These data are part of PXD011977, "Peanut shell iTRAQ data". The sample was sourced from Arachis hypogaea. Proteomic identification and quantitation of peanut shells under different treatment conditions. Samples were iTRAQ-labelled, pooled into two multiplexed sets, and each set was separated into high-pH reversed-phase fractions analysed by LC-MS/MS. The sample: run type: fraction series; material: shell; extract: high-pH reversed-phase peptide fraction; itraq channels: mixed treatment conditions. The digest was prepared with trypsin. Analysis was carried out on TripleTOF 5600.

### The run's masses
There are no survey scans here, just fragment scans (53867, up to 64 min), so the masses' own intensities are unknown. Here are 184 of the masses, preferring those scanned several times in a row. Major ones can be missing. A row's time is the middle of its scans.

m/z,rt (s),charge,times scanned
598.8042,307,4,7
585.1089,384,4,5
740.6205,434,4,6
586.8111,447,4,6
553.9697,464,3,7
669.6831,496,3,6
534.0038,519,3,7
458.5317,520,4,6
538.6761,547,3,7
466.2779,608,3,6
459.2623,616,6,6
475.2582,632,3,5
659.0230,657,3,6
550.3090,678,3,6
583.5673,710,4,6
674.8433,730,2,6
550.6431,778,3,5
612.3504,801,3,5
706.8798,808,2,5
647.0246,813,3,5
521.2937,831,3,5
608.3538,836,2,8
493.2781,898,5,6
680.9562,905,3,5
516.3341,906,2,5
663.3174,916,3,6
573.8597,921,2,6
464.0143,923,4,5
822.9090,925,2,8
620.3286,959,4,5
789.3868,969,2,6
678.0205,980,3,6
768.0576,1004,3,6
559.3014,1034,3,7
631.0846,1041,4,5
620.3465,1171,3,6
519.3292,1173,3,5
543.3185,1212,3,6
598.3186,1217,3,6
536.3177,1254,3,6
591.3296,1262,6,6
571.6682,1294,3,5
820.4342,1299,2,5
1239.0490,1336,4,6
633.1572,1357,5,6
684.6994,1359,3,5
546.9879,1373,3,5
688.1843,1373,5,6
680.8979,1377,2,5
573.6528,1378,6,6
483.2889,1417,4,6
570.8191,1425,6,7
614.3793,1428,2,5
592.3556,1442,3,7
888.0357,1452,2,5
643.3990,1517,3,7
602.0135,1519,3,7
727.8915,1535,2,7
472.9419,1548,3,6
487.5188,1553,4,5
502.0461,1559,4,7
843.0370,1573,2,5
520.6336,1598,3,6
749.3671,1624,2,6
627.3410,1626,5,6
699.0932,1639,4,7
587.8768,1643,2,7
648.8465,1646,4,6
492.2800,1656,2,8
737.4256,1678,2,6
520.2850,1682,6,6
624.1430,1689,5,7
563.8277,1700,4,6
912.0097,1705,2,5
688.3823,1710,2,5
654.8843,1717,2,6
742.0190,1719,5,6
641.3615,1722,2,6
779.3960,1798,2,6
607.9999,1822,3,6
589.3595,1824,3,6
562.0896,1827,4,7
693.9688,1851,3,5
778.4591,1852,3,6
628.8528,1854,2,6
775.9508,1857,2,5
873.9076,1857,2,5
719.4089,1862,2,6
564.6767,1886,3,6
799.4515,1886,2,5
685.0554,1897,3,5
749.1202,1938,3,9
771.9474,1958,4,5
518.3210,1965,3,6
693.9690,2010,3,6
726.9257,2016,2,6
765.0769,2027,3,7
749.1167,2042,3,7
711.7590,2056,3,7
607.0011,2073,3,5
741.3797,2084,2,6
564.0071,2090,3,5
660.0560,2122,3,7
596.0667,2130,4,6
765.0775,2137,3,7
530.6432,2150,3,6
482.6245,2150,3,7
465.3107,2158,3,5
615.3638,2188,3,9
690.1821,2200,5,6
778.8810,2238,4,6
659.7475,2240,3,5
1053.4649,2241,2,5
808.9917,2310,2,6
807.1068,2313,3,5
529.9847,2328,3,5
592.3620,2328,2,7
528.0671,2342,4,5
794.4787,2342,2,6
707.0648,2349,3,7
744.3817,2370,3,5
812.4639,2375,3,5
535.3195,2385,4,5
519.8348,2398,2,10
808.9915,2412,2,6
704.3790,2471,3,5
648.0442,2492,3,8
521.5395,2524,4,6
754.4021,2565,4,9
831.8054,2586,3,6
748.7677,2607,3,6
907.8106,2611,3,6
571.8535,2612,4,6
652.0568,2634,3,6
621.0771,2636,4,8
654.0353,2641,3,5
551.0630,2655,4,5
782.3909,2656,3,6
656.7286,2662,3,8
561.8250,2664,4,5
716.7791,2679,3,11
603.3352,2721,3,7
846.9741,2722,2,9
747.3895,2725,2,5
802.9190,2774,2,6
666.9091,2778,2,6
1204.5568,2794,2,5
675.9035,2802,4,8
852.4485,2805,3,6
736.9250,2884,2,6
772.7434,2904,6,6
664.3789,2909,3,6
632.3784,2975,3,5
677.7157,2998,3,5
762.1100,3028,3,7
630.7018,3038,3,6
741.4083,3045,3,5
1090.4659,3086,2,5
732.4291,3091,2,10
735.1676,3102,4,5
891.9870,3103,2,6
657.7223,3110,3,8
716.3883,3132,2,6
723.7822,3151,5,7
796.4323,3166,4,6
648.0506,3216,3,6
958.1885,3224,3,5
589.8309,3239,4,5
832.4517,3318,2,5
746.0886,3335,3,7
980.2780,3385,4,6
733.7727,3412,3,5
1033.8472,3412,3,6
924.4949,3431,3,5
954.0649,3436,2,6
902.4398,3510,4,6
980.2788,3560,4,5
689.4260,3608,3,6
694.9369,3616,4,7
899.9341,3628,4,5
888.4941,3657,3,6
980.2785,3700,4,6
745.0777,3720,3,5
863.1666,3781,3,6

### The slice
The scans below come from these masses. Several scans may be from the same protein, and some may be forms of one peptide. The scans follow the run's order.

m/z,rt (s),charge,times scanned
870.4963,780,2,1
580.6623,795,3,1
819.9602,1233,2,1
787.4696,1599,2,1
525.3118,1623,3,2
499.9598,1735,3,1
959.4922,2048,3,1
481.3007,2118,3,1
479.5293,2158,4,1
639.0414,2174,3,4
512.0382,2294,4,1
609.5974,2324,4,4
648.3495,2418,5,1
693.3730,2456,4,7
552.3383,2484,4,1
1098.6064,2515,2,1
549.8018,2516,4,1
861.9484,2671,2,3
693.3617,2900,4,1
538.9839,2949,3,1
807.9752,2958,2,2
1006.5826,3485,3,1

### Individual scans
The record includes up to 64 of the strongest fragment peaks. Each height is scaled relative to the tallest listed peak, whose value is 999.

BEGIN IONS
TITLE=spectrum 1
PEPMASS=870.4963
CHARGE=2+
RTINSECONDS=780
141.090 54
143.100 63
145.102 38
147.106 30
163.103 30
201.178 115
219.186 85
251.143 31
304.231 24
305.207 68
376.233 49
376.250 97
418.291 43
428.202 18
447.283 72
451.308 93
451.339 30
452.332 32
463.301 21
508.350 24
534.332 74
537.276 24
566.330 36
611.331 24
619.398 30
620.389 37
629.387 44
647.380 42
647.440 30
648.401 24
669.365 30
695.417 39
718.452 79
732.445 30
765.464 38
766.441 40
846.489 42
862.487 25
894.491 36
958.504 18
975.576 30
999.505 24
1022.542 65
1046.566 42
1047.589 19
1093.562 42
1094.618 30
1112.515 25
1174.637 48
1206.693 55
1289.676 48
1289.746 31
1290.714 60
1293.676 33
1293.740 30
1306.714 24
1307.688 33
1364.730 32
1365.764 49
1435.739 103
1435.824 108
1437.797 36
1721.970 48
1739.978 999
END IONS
Peak labels: y5 at 894.491 | y6 at 1022.542 | y7 at 1093.562 | y9 at 1293.676 | y10 at 1364.730 | b1 at 376.250 | b2 at 447.283 | b5 at 718.452 | b6 at 846.489 | b8 at 1046.566 | b9 at 1174.637 | b10 at 1289.676 | b4-18 at 629.387 | b7-17 at 958.504 | precursor at 1739.978
Suggested sequence: [iTRAQ8plex]-AASLAQEAQDK[iTRAQ8plex]
ID confidence: 0.99
Runners-up: n/a
From: NAD(P)-binding domain-containing protein (Ahy_B03g068348, A0A445A9P7)

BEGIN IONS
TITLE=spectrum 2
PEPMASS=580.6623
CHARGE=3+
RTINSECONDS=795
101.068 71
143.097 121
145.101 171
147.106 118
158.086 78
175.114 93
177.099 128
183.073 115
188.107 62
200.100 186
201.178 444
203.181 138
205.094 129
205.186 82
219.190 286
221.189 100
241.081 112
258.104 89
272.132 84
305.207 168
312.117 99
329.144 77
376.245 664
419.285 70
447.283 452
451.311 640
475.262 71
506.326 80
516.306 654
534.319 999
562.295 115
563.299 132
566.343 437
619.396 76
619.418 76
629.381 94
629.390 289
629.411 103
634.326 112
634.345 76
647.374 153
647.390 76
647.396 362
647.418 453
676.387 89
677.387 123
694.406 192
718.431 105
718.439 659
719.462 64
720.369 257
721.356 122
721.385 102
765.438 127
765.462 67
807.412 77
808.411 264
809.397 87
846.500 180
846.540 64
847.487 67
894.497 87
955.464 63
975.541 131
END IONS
The same neutral mass as scan 1, at another charge and at about the same time. Recurring here: that scan's b1, b2, b5, b6 and y5.
Peak labels: y1 at 451.311 | y2 at 566.343 | y3 at 694.406 | y4 at 765.438 | y5 at 894.497 | b1 at 376.245 | b2 at 447.283 | b3 at 534.319 | b4 at 647.396 | b5 at 718.439 | b6 at 846.500 | b7 at 975.541 | y3-18 at 676.387 | y3-17 at 677.387 | b3-18 at 516.306 | b4-18 at 629.390 | a2 at 419.285 | a3 at 506.326 | int AQE at 329.144
Suggested sequence: [iTRAQ8plex]-AASLAQEAQDK[iTRAQ8plex]
ID confidence: 0.99
Runners-up: n/a
From: NAD(P)-binding domain-containing protein (Ahy_B03g068348, A0A445A9P7)

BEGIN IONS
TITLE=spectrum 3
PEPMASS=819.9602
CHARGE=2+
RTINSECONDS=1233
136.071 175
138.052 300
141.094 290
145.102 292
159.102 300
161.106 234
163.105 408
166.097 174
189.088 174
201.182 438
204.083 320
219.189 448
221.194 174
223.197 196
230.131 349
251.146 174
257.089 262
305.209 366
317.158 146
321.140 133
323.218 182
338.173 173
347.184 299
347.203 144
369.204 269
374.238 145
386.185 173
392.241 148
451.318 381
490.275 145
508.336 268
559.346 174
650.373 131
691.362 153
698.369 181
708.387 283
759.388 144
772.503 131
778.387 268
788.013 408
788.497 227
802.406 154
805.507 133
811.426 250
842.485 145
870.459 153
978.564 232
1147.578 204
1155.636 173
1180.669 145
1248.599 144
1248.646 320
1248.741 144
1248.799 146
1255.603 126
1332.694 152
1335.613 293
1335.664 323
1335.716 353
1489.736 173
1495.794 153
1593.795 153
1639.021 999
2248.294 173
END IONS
Peak labels: none made
Suggested sequence: no reliable match

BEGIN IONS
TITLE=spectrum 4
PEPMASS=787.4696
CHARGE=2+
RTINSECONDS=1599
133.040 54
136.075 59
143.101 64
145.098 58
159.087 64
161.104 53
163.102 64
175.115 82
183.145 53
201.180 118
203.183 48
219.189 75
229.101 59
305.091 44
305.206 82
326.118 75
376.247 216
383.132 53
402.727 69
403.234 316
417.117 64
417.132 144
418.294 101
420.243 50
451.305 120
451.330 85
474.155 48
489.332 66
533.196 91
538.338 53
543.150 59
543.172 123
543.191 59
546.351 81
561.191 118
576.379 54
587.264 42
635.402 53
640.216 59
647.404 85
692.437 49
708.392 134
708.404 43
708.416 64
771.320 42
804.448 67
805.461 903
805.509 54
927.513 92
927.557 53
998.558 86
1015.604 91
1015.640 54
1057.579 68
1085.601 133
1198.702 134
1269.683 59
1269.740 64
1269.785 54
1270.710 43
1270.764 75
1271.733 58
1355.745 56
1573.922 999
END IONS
Peak labels: y9 at 927.513 | y10 at 998.558 | y11 at 1085.601 | y12 at 1198.702 | b1 at 376.247 | b2 at 489.332 | b4 at 647.404 | b11 at 1270.764 | precursor at 1573.922
Suggested sequence: [iTRAQ8plex]-ALSAPVLSAVGER
ID confidence: 0.90
Runners-up: n/a
From: Cullin-associated NEDD8-dissociated protein 1 (Ahy_A01g000611, A0A445EL13)

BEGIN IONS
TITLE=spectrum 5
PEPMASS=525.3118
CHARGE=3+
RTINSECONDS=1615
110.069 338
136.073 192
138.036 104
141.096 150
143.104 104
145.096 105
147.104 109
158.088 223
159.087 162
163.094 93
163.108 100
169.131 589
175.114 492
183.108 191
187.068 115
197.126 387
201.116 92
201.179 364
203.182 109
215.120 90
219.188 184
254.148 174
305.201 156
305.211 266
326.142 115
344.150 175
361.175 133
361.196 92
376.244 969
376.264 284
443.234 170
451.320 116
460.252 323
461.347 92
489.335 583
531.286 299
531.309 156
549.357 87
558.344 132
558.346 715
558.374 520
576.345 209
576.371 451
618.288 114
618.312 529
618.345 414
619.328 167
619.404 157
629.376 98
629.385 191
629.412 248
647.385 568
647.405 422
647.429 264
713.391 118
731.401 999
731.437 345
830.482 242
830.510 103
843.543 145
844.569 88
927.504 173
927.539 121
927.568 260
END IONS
Same neutral mass as scan 4, at another charge and at about the same time. Shared peaks include that scan's b1, b2 and b4.
Peak labels: y4 at 460.252 | y5 at 531.286 | y6 at 618.312 | y7 at 731.401 | y8 at 830.482 | y9 at 927.539 | b1 at 376.244 | b2 at 489.335 | b3 at 576.371 | b4 at 647.405 | y3-17 at 344.150 | y7-18 at 713.391 | b3-18 at 558.346 | b4-18 at 629.385 | a2 at 461.347 | whole tag at 305.211
Suggested sequence: [iTRAQ8plex]-ALSAPVLSAVGER
ID confidence: 0.99
Runners-up: n/a
From: Cullin-associated NEDD8-dissociated protein 1 (Ahy_A01g000611, A0A445EL13)

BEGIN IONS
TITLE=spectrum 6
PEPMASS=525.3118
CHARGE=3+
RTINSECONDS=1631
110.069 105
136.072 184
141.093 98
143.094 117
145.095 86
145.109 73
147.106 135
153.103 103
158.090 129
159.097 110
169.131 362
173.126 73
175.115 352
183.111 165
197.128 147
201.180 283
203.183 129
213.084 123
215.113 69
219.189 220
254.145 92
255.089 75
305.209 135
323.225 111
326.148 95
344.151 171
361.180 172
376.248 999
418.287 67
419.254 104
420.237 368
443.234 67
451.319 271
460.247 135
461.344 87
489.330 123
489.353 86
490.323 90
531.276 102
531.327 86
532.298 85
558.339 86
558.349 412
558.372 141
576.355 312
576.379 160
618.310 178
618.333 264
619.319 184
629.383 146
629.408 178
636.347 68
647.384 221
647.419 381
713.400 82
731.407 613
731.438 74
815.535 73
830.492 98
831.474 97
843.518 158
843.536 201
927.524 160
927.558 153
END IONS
The same precursor as scan 5 and at about the same time. Shared peaks include scan 5's b1, b2, y4, y5, y6, y7 and y9.
Peak labels: y1 at 175.115 | y3 at 361.180 | y4 at 460.247 | y5 at 531.276 | y6 at 618.310 | y7 at 731.407 | y9 at 927.524 | b1 at 376.248 | b2 at 489.330 | b3 at 576.355 | b6 at 843.518 | y1-17 at 158.090 | y3-17 at 344.151 | y7-18 at 713.400 | b3-18 at 558.349 | b4-18 at 629.383 | a2 at 461.344 | whole tag at 305.209
Suggested sequence: [iTRAQ8plex]-ALSAPVLSAVGER
ID confidence: 0.99
Runners-up: n/a
From: Cullin-associated NEDD8-dissociated protein 1 (Ahy_A01g000611, A0A445EL13)

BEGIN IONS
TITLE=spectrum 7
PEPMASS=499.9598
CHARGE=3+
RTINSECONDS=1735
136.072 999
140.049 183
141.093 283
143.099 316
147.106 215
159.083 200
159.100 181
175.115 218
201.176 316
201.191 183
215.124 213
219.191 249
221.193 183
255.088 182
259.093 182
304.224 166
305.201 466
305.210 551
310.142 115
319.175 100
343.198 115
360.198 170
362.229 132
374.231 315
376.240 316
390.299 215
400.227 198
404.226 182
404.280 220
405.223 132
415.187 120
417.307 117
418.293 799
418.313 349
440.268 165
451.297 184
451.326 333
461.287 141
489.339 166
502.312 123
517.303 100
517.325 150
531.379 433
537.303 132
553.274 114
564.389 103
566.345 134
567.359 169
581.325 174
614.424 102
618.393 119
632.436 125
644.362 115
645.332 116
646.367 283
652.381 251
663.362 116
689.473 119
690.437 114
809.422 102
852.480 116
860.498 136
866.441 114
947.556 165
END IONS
Peak labels: y4 at 404.226 | y5 at 517.303 | y7 at 809.422 | y8 at 866.441 | b1 at 418.293 | b2 at 531.379 | b3 at 632.436 | b3-18 at 614.424 | a1 at 390.299
Suggested sequence: [iTRAQ8plex]-ILTGYEITGAR
ID confidence: 0.99
Runners-up: n/a
From: NADH dehydrogenase subunit 2 (nad2, A0A8F3BV08)

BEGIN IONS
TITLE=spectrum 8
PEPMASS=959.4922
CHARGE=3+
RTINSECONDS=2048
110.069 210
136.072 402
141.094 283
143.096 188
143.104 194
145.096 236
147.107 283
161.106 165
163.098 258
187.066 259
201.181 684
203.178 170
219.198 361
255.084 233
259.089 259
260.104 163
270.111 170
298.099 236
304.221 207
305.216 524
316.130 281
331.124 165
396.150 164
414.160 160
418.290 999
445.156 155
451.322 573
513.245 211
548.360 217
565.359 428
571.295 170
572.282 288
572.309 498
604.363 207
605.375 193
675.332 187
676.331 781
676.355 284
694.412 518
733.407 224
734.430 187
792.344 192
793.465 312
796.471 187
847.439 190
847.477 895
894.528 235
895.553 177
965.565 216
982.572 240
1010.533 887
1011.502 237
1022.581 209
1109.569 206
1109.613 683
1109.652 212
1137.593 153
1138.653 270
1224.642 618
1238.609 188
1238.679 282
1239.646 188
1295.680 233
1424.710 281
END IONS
Peak labels: y1 at 451.322 | y2 at 565.359 | y3 at 694.412 | y4 at 793.465 | y5 at 894.528 | y6 at 965.565 | y7 at 1022.581 | y8 at 1137.593 | y9 at 1224.642 | b1 at 418.290 | b3 at 733.407 | b4 at 847.477 | b5 at 1010.533 | b6 at 1109.613 | b8 at 1295.680 | b9 at 1424.710 | int SN[Deamidated]GA at 331.124 | whole tag at 305.216
Suggested sequence: [iTRAQ8plex]-IWENYVEGEEVSN[Deamidated]GATVENK[iTRAQ8plex]
ID confidence: 0.90
Runners-up: n/a
From: Ribonuclease (Ahy_B03g063846, A0A444ZY78)

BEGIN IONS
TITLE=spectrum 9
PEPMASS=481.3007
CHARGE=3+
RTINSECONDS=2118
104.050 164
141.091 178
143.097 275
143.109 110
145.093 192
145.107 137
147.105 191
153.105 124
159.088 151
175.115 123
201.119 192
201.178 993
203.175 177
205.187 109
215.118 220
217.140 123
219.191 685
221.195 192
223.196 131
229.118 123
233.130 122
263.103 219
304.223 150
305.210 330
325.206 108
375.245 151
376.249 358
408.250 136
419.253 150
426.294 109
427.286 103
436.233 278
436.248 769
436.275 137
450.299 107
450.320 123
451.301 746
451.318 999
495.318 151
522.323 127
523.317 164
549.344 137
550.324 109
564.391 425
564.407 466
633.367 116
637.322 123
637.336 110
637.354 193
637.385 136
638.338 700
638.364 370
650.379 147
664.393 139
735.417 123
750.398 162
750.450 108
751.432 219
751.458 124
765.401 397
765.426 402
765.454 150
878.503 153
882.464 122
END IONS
Peak labels: y1 at 451.318 | y2 at 564.407 | b1 at 436.248 | b2 at 549.344 | b3 at 650.379 | b4 at 765.401 | b5 at 878.503 | y6-17(2+) at 495.318 | Imm-M at 104.050 | whole tag at 305.210
Suggested sequence: [iTRAQ8plex]-MLTDILK[iTRAQ8plex]
ID confidence: 0.85
Runners-up: none of these (prob. 0.15)
From: Cullin-associated NEDD8-dissociated protein 1 (Ahy_A01g000611, A0A445EL13)

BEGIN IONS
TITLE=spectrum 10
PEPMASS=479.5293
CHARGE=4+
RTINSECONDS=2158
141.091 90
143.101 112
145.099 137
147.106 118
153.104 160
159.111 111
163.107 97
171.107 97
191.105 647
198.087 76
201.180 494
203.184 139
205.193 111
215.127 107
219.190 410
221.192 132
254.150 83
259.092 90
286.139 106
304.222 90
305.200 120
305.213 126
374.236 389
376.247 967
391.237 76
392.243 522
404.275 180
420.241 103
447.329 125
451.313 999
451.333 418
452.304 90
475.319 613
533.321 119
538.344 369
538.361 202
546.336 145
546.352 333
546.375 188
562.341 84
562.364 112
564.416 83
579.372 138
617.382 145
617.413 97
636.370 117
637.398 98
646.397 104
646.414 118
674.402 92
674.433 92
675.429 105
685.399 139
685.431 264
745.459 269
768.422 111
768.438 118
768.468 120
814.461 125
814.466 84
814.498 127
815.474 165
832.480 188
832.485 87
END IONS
Peak labels: y1 at 451.313 | y2 at 538.344 | y3 at 685.431 | b1 at 376.247 | b2 at 475.319 | b3 at 546.352 | b4 at 617.382 | b5 at 674.402 | b6 at 745.459 | b7 at 832.485 | y4-17(2+) at 391.237 | y7-18(2+) at 533.321 | b7-18 at 814.466 | a2 at 447.329 | a5 at 646.414 | int VEG at 286.139 | whole tag at 305.213
Suggested sequence: [iTRAQ8plex]-AVAAGASVEGLFSK[iTRAQ8plex]
ID confidence: 0.99
Runners-up: n/a
From: NAD(P)-binding domain-containing protein (Ahy_B03g068348, A0A445A9P7)

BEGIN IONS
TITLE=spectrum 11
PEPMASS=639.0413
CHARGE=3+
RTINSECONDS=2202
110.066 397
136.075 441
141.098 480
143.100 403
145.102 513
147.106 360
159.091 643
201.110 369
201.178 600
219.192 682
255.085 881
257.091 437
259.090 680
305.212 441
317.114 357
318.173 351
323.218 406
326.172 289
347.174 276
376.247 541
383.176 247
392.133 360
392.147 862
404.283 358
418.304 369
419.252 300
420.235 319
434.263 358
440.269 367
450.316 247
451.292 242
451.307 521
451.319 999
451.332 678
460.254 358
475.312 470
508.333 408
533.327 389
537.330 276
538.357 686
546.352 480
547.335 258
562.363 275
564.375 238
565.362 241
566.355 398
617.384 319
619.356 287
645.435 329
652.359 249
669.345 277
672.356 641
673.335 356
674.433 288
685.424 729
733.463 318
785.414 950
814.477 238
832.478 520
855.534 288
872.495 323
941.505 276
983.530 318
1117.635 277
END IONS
The same neutral mass as scan 10, at another charge. The peaks in common include scan 10's b1, b2, b3, b4, b7, y1 and y3.
Peak labels: y1 at 451.319 | y2 at 538.357 | y3 at 685.424 | y5 at 855.534 | b1 at 376.247 | b2 at 475.312 | b3 at 546.352 | b4 at 617.384 | b7 at 832.478 | b10 at 1117.635 | y5-18(2+) at 419.252 | b7-18 at 814.477 | whole tag at 305.212
Suggested sequence: [iTRAQ8plex]-AVAAGASVEGLFSK[iTRAQ8plex]
ID confidence: 0.99
Runners-up: n/a
From: NAD(P)-binding domain-containing protein (Ahy_B03g068348, A0A445A9P7)

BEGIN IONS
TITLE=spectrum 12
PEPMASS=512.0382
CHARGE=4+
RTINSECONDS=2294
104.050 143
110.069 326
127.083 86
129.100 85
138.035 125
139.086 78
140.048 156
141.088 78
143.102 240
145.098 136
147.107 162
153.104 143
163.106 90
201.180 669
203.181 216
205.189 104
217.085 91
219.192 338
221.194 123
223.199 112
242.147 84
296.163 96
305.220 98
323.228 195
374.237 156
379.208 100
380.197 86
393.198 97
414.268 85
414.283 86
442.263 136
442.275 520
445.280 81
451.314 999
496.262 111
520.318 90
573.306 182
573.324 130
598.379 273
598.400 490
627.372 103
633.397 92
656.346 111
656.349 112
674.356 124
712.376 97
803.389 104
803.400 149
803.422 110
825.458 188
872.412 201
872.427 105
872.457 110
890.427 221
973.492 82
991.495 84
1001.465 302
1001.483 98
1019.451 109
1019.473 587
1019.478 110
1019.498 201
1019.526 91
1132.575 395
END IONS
Peak labels: y1 at 451.314 | y2 at 598.379 | b1 at 442.275 | b2 at 573.306 | b3 at 674.356 | b4 at 803.400 | b5 at 890.427 | b6 at 1019.478 | b7 at 1132.575 | b3-18 at 656.349 | b4-18(2+) at 393.198 | b5-18 at 872.427 | b6-18 at 1001.465 | a1 at 414.283 | Imm-M at 104.050 | Imm-H at 110.069
Suggested sequence: [iTRAQ8plex]-HMTESELLAMFK[iTRAQ8plex]
ID confidence: 0.99
Runners-up: n/a
From: RRM domain-containing protein (Ahy_A06g026968, A0A445CM77)

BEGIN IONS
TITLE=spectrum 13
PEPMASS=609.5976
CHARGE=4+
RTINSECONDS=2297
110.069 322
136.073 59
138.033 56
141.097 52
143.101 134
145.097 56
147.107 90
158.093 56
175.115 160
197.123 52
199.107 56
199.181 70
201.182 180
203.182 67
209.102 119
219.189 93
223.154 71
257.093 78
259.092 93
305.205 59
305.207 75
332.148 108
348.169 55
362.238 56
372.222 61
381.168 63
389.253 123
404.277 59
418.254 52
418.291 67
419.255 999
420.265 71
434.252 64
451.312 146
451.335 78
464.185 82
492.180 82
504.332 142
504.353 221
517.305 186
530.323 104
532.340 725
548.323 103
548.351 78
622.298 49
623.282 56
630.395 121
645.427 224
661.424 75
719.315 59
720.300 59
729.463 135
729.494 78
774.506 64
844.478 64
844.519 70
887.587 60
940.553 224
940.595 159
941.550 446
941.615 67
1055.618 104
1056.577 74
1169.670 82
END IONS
Peak labels: none made
Suggested sequence: not identified

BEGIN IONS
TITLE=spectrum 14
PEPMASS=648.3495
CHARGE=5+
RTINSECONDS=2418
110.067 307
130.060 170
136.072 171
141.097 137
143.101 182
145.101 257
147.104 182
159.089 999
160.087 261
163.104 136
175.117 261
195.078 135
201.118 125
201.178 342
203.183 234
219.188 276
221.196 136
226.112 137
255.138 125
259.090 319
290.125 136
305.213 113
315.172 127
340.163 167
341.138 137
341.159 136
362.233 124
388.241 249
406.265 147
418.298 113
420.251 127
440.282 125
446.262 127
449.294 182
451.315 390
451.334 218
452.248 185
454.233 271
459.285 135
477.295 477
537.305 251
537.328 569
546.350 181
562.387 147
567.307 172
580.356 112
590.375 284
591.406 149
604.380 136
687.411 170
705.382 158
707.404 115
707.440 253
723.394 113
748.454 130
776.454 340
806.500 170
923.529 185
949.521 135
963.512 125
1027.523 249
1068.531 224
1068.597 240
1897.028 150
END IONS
Peak labels: y1 at 175.117 | y4 at 446.262 | y10 at 1068.531 | y15 at 1897.028 | b1 at 406.265 | b2 at 477.295 | b3 at 590.375 | b4 at 776.454 | b5 at 923.529 | y3-18 at 315.172 | b2-18 at 459.285 | a2 at 449.294 | a3 at 562.387 | Imm-W at 159.089 | whole tag at 305.213
Suggested sequence: [iTRAQ8plex]-TAIWFWMTPQGNK[iTRAQ8plex]PSSHDVITGR
ID confidence: 0.90
Runners-up: n/a
From: chitinase (Ahy_A01g003887, A0A445EUL2)

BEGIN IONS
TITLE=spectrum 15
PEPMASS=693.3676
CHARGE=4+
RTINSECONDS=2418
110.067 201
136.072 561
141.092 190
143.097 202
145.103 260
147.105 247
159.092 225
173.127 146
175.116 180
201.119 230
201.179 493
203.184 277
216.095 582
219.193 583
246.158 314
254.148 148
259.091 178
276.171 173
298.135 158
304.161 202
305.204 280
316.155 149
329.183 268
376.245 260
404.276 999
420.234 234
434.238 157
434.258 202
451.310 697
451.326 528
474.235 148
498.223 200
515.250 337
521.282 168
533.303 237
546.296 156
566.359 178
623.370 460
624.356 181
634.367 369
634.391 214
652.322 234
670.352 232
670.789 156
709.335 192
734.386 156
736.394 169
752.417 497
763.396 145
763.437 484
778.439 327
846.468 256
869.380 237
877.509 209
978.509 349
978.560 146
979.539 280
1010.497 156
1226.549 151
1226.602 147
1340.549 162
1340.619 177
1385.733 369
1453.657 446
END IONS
Peak labels: y1 at 175.116 | y2 at 246.158 | y5 at 515.250 | y6 at 652.322 | y7 at 709.335 | y8 at 869.380 | b1 at 404.276 | b5 at 778.439 | b6 at 877.509 | y5-17 at 498.223
Suggested sequence: [iTRAQ8plex]-VPGYGVITNIINGGLEC[Carbamidomethyl]GHGPDAR
ID confidence: 0.90
Runners-up: n/a
From: chitinase (Ahy_A01g003887, A0A445EUL2)

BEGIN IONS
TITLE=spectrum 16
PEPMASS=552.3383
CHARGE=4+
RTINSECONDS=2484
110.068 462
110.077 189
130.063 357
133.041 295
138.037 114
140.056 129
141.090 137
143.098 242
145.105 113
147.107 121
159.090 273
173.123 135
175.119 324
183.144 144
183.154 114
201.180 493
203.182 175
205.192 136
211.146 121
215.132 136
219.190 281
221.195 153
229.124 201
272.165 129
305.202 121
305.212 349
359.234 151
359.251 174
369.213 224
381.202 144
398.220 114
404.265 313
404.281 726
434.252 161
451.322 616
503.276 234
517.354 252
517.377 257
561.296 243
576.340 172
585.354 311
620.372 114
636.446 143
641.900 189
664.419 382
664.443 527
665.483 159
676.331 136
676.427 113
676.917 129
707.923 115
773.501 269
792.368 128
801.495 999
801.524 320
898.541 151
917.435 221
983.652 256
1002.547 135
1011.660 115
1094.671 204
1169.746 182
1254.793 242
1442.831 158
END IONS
Peak labels: y1 at 451.322 | y7 at 1094.671 | b1 at 404.281 | b2 at 517.377 | b3 at 664.443 | b4 at 801.495 | b5 at 898.541 | b8(2+) at 585.354 | b9(2+) at 641.900 | b10 at 1442.831 | b8-18(2+) at 576.340 | a3 at 636.446 | a4 at 773.501 | int LTG at 272.165 | int IFH at 398.220
Suggested sequence: [iTRAQ8plex]-VIFHPLTGLC[Carbamidomethyl]VLTK[iTRAQ8plex]
ID confidence: 0.99
Runners-up: n/a
From: Glycoside hydrolase family 5 domain-containing protein (Ahy_B08g089072, A0A444XWL3)

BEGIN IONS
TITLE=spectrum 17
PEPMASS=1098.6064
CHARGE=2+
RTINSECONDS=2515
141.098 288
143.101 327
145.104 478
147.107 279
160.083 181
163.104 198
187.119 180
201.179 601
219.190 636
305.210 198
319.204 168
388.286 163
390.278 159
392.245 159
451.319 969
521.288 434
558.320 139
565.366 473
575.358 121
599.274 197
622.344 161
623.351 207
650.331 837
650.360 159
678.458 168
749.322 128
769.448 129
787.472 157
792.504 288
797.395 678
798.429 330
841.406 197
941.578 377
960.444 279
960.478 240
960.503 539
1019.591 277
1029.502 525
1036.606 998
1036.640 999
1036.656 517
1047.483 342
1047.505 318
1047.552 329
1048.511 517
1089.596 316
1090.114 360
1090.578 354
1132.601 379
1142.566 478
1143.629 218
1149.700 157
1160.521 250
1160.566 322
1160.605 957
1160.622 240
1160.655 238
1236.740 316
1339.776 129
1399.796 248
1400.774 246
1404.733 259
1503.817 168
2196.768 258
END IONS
Peak labels: y1 at 451.319 | y2 at 565.366 | y3 at 678.458 | y6 at 1036.606 | y7 at 1149.700 | y7(2+) at 575.358 | y8 at 1236.740 | y9 at 1399.796 | b1 at 392.245 | b2 at 521.288 | b3 at 650.331 | b4 at 797.395 | b5 at 960.478 | b6 at 1047.483 | b7 at 1160.566 | y6-17 at 1019.591 | b6-18 at 1029.502 | b7-18 at 1142.566 | a3 at 622.344 | precursor-18(2+) at 1089.596
Suggested sequence: [iTRAQ8plex]-SEEFYSLPFNLNK[iTRAQ8plex]
ID confidence: 0.99
Runners-up: n/a
From: Nucleobase-ascorbate transporter (Ahy_B01g054937, A0A445AUI9)

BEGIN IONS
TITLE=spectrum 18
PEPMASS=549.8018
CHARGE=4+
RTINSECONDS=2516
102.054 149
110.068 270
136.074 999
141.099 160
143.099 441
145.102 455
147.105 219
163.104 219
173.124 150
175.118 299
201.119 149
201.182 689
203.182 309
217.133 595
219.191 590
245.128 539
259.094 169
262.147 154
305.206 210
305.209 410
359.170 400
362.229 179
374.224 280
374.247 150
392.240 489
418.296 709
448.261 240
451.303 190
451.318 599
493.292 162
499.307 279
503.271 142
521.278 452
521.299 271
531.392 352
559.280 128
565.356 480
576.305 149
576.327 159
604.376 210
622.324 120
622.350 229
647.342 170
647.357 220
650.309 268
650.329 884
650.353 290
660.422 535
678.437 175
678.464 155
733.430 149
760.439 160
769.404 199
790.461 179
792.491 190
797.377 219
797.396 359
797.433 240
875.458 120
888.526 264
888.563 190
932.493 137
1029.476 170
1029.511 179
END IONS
The same neutral mass as scan 17, at another charge and at about the same time. Shared peaks include that scan's b1, b2, b3, b4, y1 and y2.
Peak labels: y1 at 451.318 | y2 at 565.356 | y3 at 678.437 | y4 at 792.491 | b1 at 392.240 | b2 at 521.278 | b3 at 650.329 | b4 at 797.396 | b2-18 at 503.271 | b6-18 at 1029.476 | a2 at 493.292 | a3 at 622.324 | a4 at 769.404 | int PFN at 359.170 | Imm-E at 102.054 | Imm-Y at 136.074 | whole tag at 305.209
Suggested sequence: [iTRAQ8plex]-SEEFYSLPFNLNK[iTRAQ8plex]
ID confidence: 0.99
Runners-up: n/a
From: Nucleobase-ascorbate transporter (Ahy_B01g054937, A0A445AUI9)
Further peaks fit a co-eluting peptide: [iTRAQ8plex]-LLELDLAQSVSR/3 at m/z 549.99, with y1 at 175.118 | y2 at 262.147 | y5 at 576.305 | y6 at 647.342 | b3 at 660.422 | y8 at 875.458 | b5 at 888.526

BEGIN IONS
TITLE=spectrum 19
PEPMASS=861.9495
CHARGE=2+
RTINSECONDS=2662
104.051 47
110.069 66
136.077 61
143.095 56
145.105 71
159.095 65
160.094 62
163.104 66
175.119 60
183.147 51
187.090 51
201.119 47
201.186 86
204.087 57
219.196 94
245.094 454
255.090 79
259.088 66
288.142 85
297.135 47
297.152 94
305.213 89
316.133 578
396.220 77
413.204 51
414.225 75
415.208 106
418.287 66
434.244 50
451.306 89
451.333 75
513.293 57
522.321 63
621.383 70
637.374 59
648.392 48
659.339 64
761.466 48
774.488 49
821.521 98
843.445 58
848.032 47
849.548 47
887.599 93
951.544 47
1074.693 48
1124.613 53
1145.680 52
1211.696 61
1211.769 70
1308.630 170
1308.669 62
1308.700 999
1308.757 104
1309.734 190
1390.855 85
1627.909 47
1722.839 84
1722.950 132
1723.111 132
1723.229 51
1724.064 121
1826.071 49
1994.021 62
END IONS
Peak labels: y1 at 175.119 | y5 at 621.383 | y10 at 1124.613 | y12 at 1308.669 | b2 at 245.094 | b3 at 316.133 | b4 at 415.208 | a3 at 288.142 | Imm-M at 104.051
Suggested sequence: [Acetyl]-AMAVPSSSESLVFTVR
ID confidence: 0.90
Runners-up: n/a
From: Benzyl alcohol O-benzoyltransferase (Ahy_A08g040543, A0A445BZV8)

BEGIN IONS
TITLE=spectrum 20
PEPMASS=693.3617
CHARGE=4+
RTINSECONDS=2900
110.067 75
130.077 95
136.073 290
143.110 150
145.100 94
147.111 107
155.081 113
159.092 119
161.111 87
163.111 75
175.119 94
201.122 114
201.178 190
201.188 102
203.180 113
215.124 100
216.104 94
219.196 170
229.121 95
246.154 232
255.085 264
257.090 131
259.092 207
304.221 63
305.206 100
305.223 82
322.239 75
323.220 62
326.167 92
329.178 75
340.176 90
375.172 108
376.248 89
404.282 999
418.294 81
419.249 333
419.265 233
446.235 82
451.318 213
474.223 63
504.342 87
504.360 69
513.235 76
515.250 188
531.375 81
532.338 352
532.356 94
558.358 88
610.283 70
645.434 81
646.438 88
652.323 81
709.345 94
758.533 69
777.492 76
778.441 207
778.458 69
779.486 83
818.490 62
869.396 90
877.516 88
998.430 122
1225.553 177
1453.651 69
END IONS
Same precursor as scan 15, but 8 min later. The peaks in common include scan 15's b1, b5, b6, y1, y2, y5, y6 and y7.
Peak labels: y1 at 175.119 | y2 at 246.154 | y5 at 515.250 | y6 at 652.323 | y7 at 709.345 | y9 at 998.430 | y12 at 1225.553 | b1 at 404.282 | b3 at 558.358 | b5 at 778.441 | b6 at 877.516 | Imm-Y at 136.073
Suggested sequence: [iTRAQ8plex]-VPGYGVITNIINGGLEC[Carbamidomethyl]GHGPDAR
ID confidence: 0.90
Runners-up: n/a
From: chitinase (Ahy_A01g003887, A0A445EUL2)

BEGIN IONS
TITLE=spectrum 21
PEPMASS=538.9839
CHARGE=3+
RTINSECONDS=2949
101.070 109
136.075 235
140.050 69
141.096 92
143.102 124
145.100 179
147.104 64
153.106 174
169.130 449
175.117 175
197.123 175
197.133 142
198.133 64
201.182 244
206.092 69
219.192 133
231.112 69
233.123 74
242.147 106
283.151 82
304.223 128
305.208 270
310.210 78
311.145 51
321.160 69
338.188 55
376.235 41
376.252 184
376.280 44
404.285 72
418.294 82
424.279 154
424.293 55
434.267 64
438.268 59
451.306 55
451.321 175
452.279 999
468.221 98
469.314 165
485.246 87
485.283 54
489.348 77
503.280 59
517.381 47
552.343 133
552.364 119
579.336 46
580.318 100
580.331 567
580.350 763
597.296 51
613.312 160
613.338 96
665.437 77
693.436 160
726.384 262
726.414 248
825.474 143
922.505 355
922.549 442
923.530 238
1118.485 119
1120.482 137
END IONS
Peak labels: y1 at 175.117 | y2 at 338.188 | y3 at 485.246 | y4 at 613.312 | y5 at 726.384 | y6 at 825.474 | y7 at 922.505 | b1 at 452.279 | b2 at 580.331 | b3 at 693.436 | y2-17 at 321.160 | y3-17 at 468.221 | a1 at 424.279 | a2 at 552.343 | a3 at 665.437 | int IPV at 310.210 | int QIPV at 438.268 | Imm-Q at 101.070 | Imm-Y at 136.075 | whole tag at 305.208
Suggested sequence: [iTRAQ8plex]-FQIPVIQFYR
ID confidence: 0.99
Runners-up: n/a
From: Benzyl alcohol O-benzoyltransferase (Ahy_A08g040543, A0A445BZV8)

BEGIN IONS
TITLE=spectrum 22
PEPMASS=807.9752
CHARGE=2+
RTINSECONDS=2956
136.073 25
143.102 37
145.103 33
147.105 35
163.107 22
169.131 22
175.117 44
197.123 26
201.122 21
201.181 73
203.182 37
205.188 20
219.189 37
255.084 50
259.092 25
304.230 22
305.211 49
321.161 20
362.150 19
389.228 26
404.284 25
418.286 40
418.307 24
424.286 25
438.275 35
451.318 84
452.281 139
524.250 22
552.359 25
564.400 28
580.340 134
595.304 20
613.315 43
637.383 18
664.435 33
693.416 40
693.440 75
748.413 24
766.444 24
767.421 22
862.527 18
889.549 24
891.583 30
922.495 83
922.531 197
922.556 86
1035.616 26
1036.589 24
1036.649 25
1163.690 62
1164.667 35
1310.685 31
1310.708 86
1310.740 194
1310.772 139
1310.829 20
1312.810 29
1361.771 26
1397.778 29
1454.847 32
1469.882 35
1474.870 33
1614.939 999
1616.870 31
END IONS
Same neutral mass as scan 21, at another charge and at about the same time. Shared peaks include scan 21's b1, b2, y1 and y4.
Peak labels: y1 at 175.117 | y4 at 613.315 | y7 at 922.531 | y8 at 1035.616 | b1 at 452.281 | b2 at 580.340 | b3 at 693.416 | b5 at 889.549 | y2-17 at 321.161 | y4-18 at 595.304 | a1 at 424.286 | precursor at 1614.939 | Imm-Y at 136.073 | whole tag at 305.211
Suggested sequence: [iTRAQ8plex]-FQIPVIQFYR
ID confidence: 0.99
Runners-up: n/a
From: Benzyl alcohol O-benzoyltransferase (Ahy_A08g040543, A0A445BZV8)

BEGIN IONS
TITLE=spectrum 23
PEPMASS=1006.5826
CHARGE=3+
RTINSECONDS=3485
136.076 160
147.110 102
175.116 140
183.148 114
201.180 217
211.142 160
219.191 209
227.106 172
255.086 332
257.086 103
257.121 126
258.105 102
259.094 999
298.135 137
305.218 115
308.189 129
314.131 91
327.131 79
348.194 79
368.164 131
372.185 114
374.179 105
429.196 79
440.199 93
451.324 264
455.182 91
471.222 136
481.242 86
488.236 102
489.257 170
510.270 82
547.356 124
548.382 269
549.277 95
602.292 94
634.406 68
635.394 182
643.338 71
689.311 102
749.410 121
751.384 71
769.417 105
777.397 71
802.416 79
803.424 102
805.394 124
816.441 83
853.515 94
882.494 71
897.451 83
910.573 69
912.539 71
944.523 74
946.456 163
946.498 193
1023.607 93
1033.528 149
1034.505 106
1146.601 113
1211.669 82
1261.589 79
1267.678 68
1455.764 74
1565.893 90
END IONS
Peak labels: y1 at 451.324 | y2 at 548.382 | y3 at 635.394 | y5 at 853.515 | y7 at 1023.607 | b7 at 769.417 | b8 at 882.494 | b11-18 at 1211.669
Suggested sequence: IASIQQQLSFLNLQEAPLLGAFSPK[iTRAQ8plex]
ID confidence: 0.80
Runners-up: none of these (prob. 0.20)
From: Ribonuclease (Ahy_B03g063846, A0A444ZY78), if the peptide is right

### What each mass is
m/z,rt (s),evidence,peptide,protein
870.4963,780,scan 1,[iTRAQ8plex]-AASLAQEAQDK[iTRAQ8plex],NAD(P)-binding domain-containing protein (A0A445A9P7)
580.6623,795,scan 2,[iTRAQ8plex]-AASLAQEAQDK[iTRAQ8plex],NAD(P)-binding domain-containing protein (A0A445A9P7)
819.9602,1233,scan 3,not assigned,-
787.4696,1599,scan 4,[iTRAQ8plex]-ALSAPVLSAVGER,Cullin-associated NEDD8-dissociated protein 1 (A0A445EL13)
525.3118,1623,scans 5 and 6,[iTRAQ8plex]-ALSAPVLSAVGER,Cullin-associated NEDD8-dissociated protein 1 (A0A445EL13)
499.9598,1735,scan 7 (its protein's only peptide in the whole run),[iTRAQ8plex]-ILTGYEITGAR,nad2 (rests on one peptide)
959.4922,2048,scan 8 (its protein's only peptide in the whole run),[iTRAQ8plex]-IWENYVEGEEVSN[Deamidated]GATVENK[iTRAQ8plex],Ribonuclease (A0A444ZY78) (rests on one peptide)
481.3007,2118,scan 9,[iTRAQ8plex]-MLTDILK[iTRAQ8plex],Cullin-associated NEDD8-dissociated protein 1 (A0A445EL13)
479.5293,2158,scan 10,[iTRAQ8plex]-AVAAGASVEGLFSK[iTRAQ8plex],NAD(P)-binding domain-containing protein (A0A445A9P7)
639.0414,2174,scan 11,[iTRAQ8plex]-AVAAGASVEGLFSK[iTRAQ8plex],NAD(P)-binding domain-containing protein (A0A445A9P7)
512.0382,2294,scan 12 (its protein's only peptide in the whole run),[iTRAQ8plex]-HMTESELLAMFK[iTRAQ8plex],RRM domain-containing protein (A0A445CM77) (rests on one peptide)
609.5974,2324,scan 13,not assigned,-
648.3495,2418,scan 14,[iTRAQ8plex]-TAIWFWMTPQGNK[iTRAQ8plex]PSSHDVITGR,chitinase (A0A445EUL2)
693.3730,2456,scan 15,[iTRAQ8plex]-VPGYGVITNIINGGLEC[Carbamidomethyl]GHGPDAR,chitinase (A0A445EUL2)
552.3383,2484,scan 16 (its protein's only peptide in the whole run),[iTRAQ8plex]-VIFHPLTGLC[Carbamidomethyl]VLTK[iTRAQ8plex],Glycoside hydrolase family 5 domain-containing protein (A0A444XWL3) (rests on one peptide)
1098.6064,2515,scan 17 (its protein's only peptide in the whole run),[iTRAQ8plex]-SEEFYSLPFNLNK[iTRAQ8plex],Nucleobase-ascorbate transporter (A0A445AUI9) (rests on one peptide)
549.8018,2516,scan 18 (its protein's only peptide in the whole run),[iTRAQ8plex]-SEEFYSLPFNLNK[iTRAQ8plex],Nucleobase-ascorbate transporter (A0A445AUI9) (rests on one peptide)
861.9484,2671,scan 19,[Acetyl]-AMAVPSSSESLVFTVR,Benzyl alcohol O-benzoyltransferase (A0A445BZV8)
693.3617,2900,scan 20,[iTRAQ8plex]-VPGYGVITNIINGGLEC[Carbamidomethyl]GHGPDAR,chitinase (A0A445EUL2)
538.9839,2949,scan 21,[iTRAQ8plex]-FQIPVIQFYR,Benzyl alcohol O-benzoyltransferase (A0A445BZV8)
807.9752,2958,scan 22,[iTRAQ8plex]-FQIPVIQFYR,Benzyl alcohol O-benzoyltransferase (A0A445BZV8)
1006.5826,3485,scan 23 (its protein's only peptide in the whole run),IASIQQQLSFLNLQEAPLLGAFSPK[iTRAQ8plex] (uncertain),"Ribonuclease (A0A444ZY78), if the peptide is right (rests on one peptide)"

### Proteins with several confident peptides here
- Scans 1, 2, 10 and 11: 2 peptides of NAD(P)-binding domain-containing protein (Ahy_B03g068348, A0A445A9P7). These scans cover residues 401-425 of its 522 residues.
- Scans 4, 5, 6 and 9: 2 peptides of Cullin-associated NEDD8-dissociated protein 1 (Ahy_A01g000611, A0A445EL13). These scans cover residues 510-522 and 814-820 of its 1217 residues.
- Scans 14, 15 and 20: 2 peptides of chitinase (Ahy_A01g003887, A0A445EUL2). These scans cover residues 235-257 and 270-293 of its 333 residues.
- Scans 19, 21 and 22: 2 peptides of Benzyl alcohol O-benzoyltransferase (Ahy_A08g040543, A0A445BZV8). These scans cover residues 2-17 and 48-57 of its 464 residues.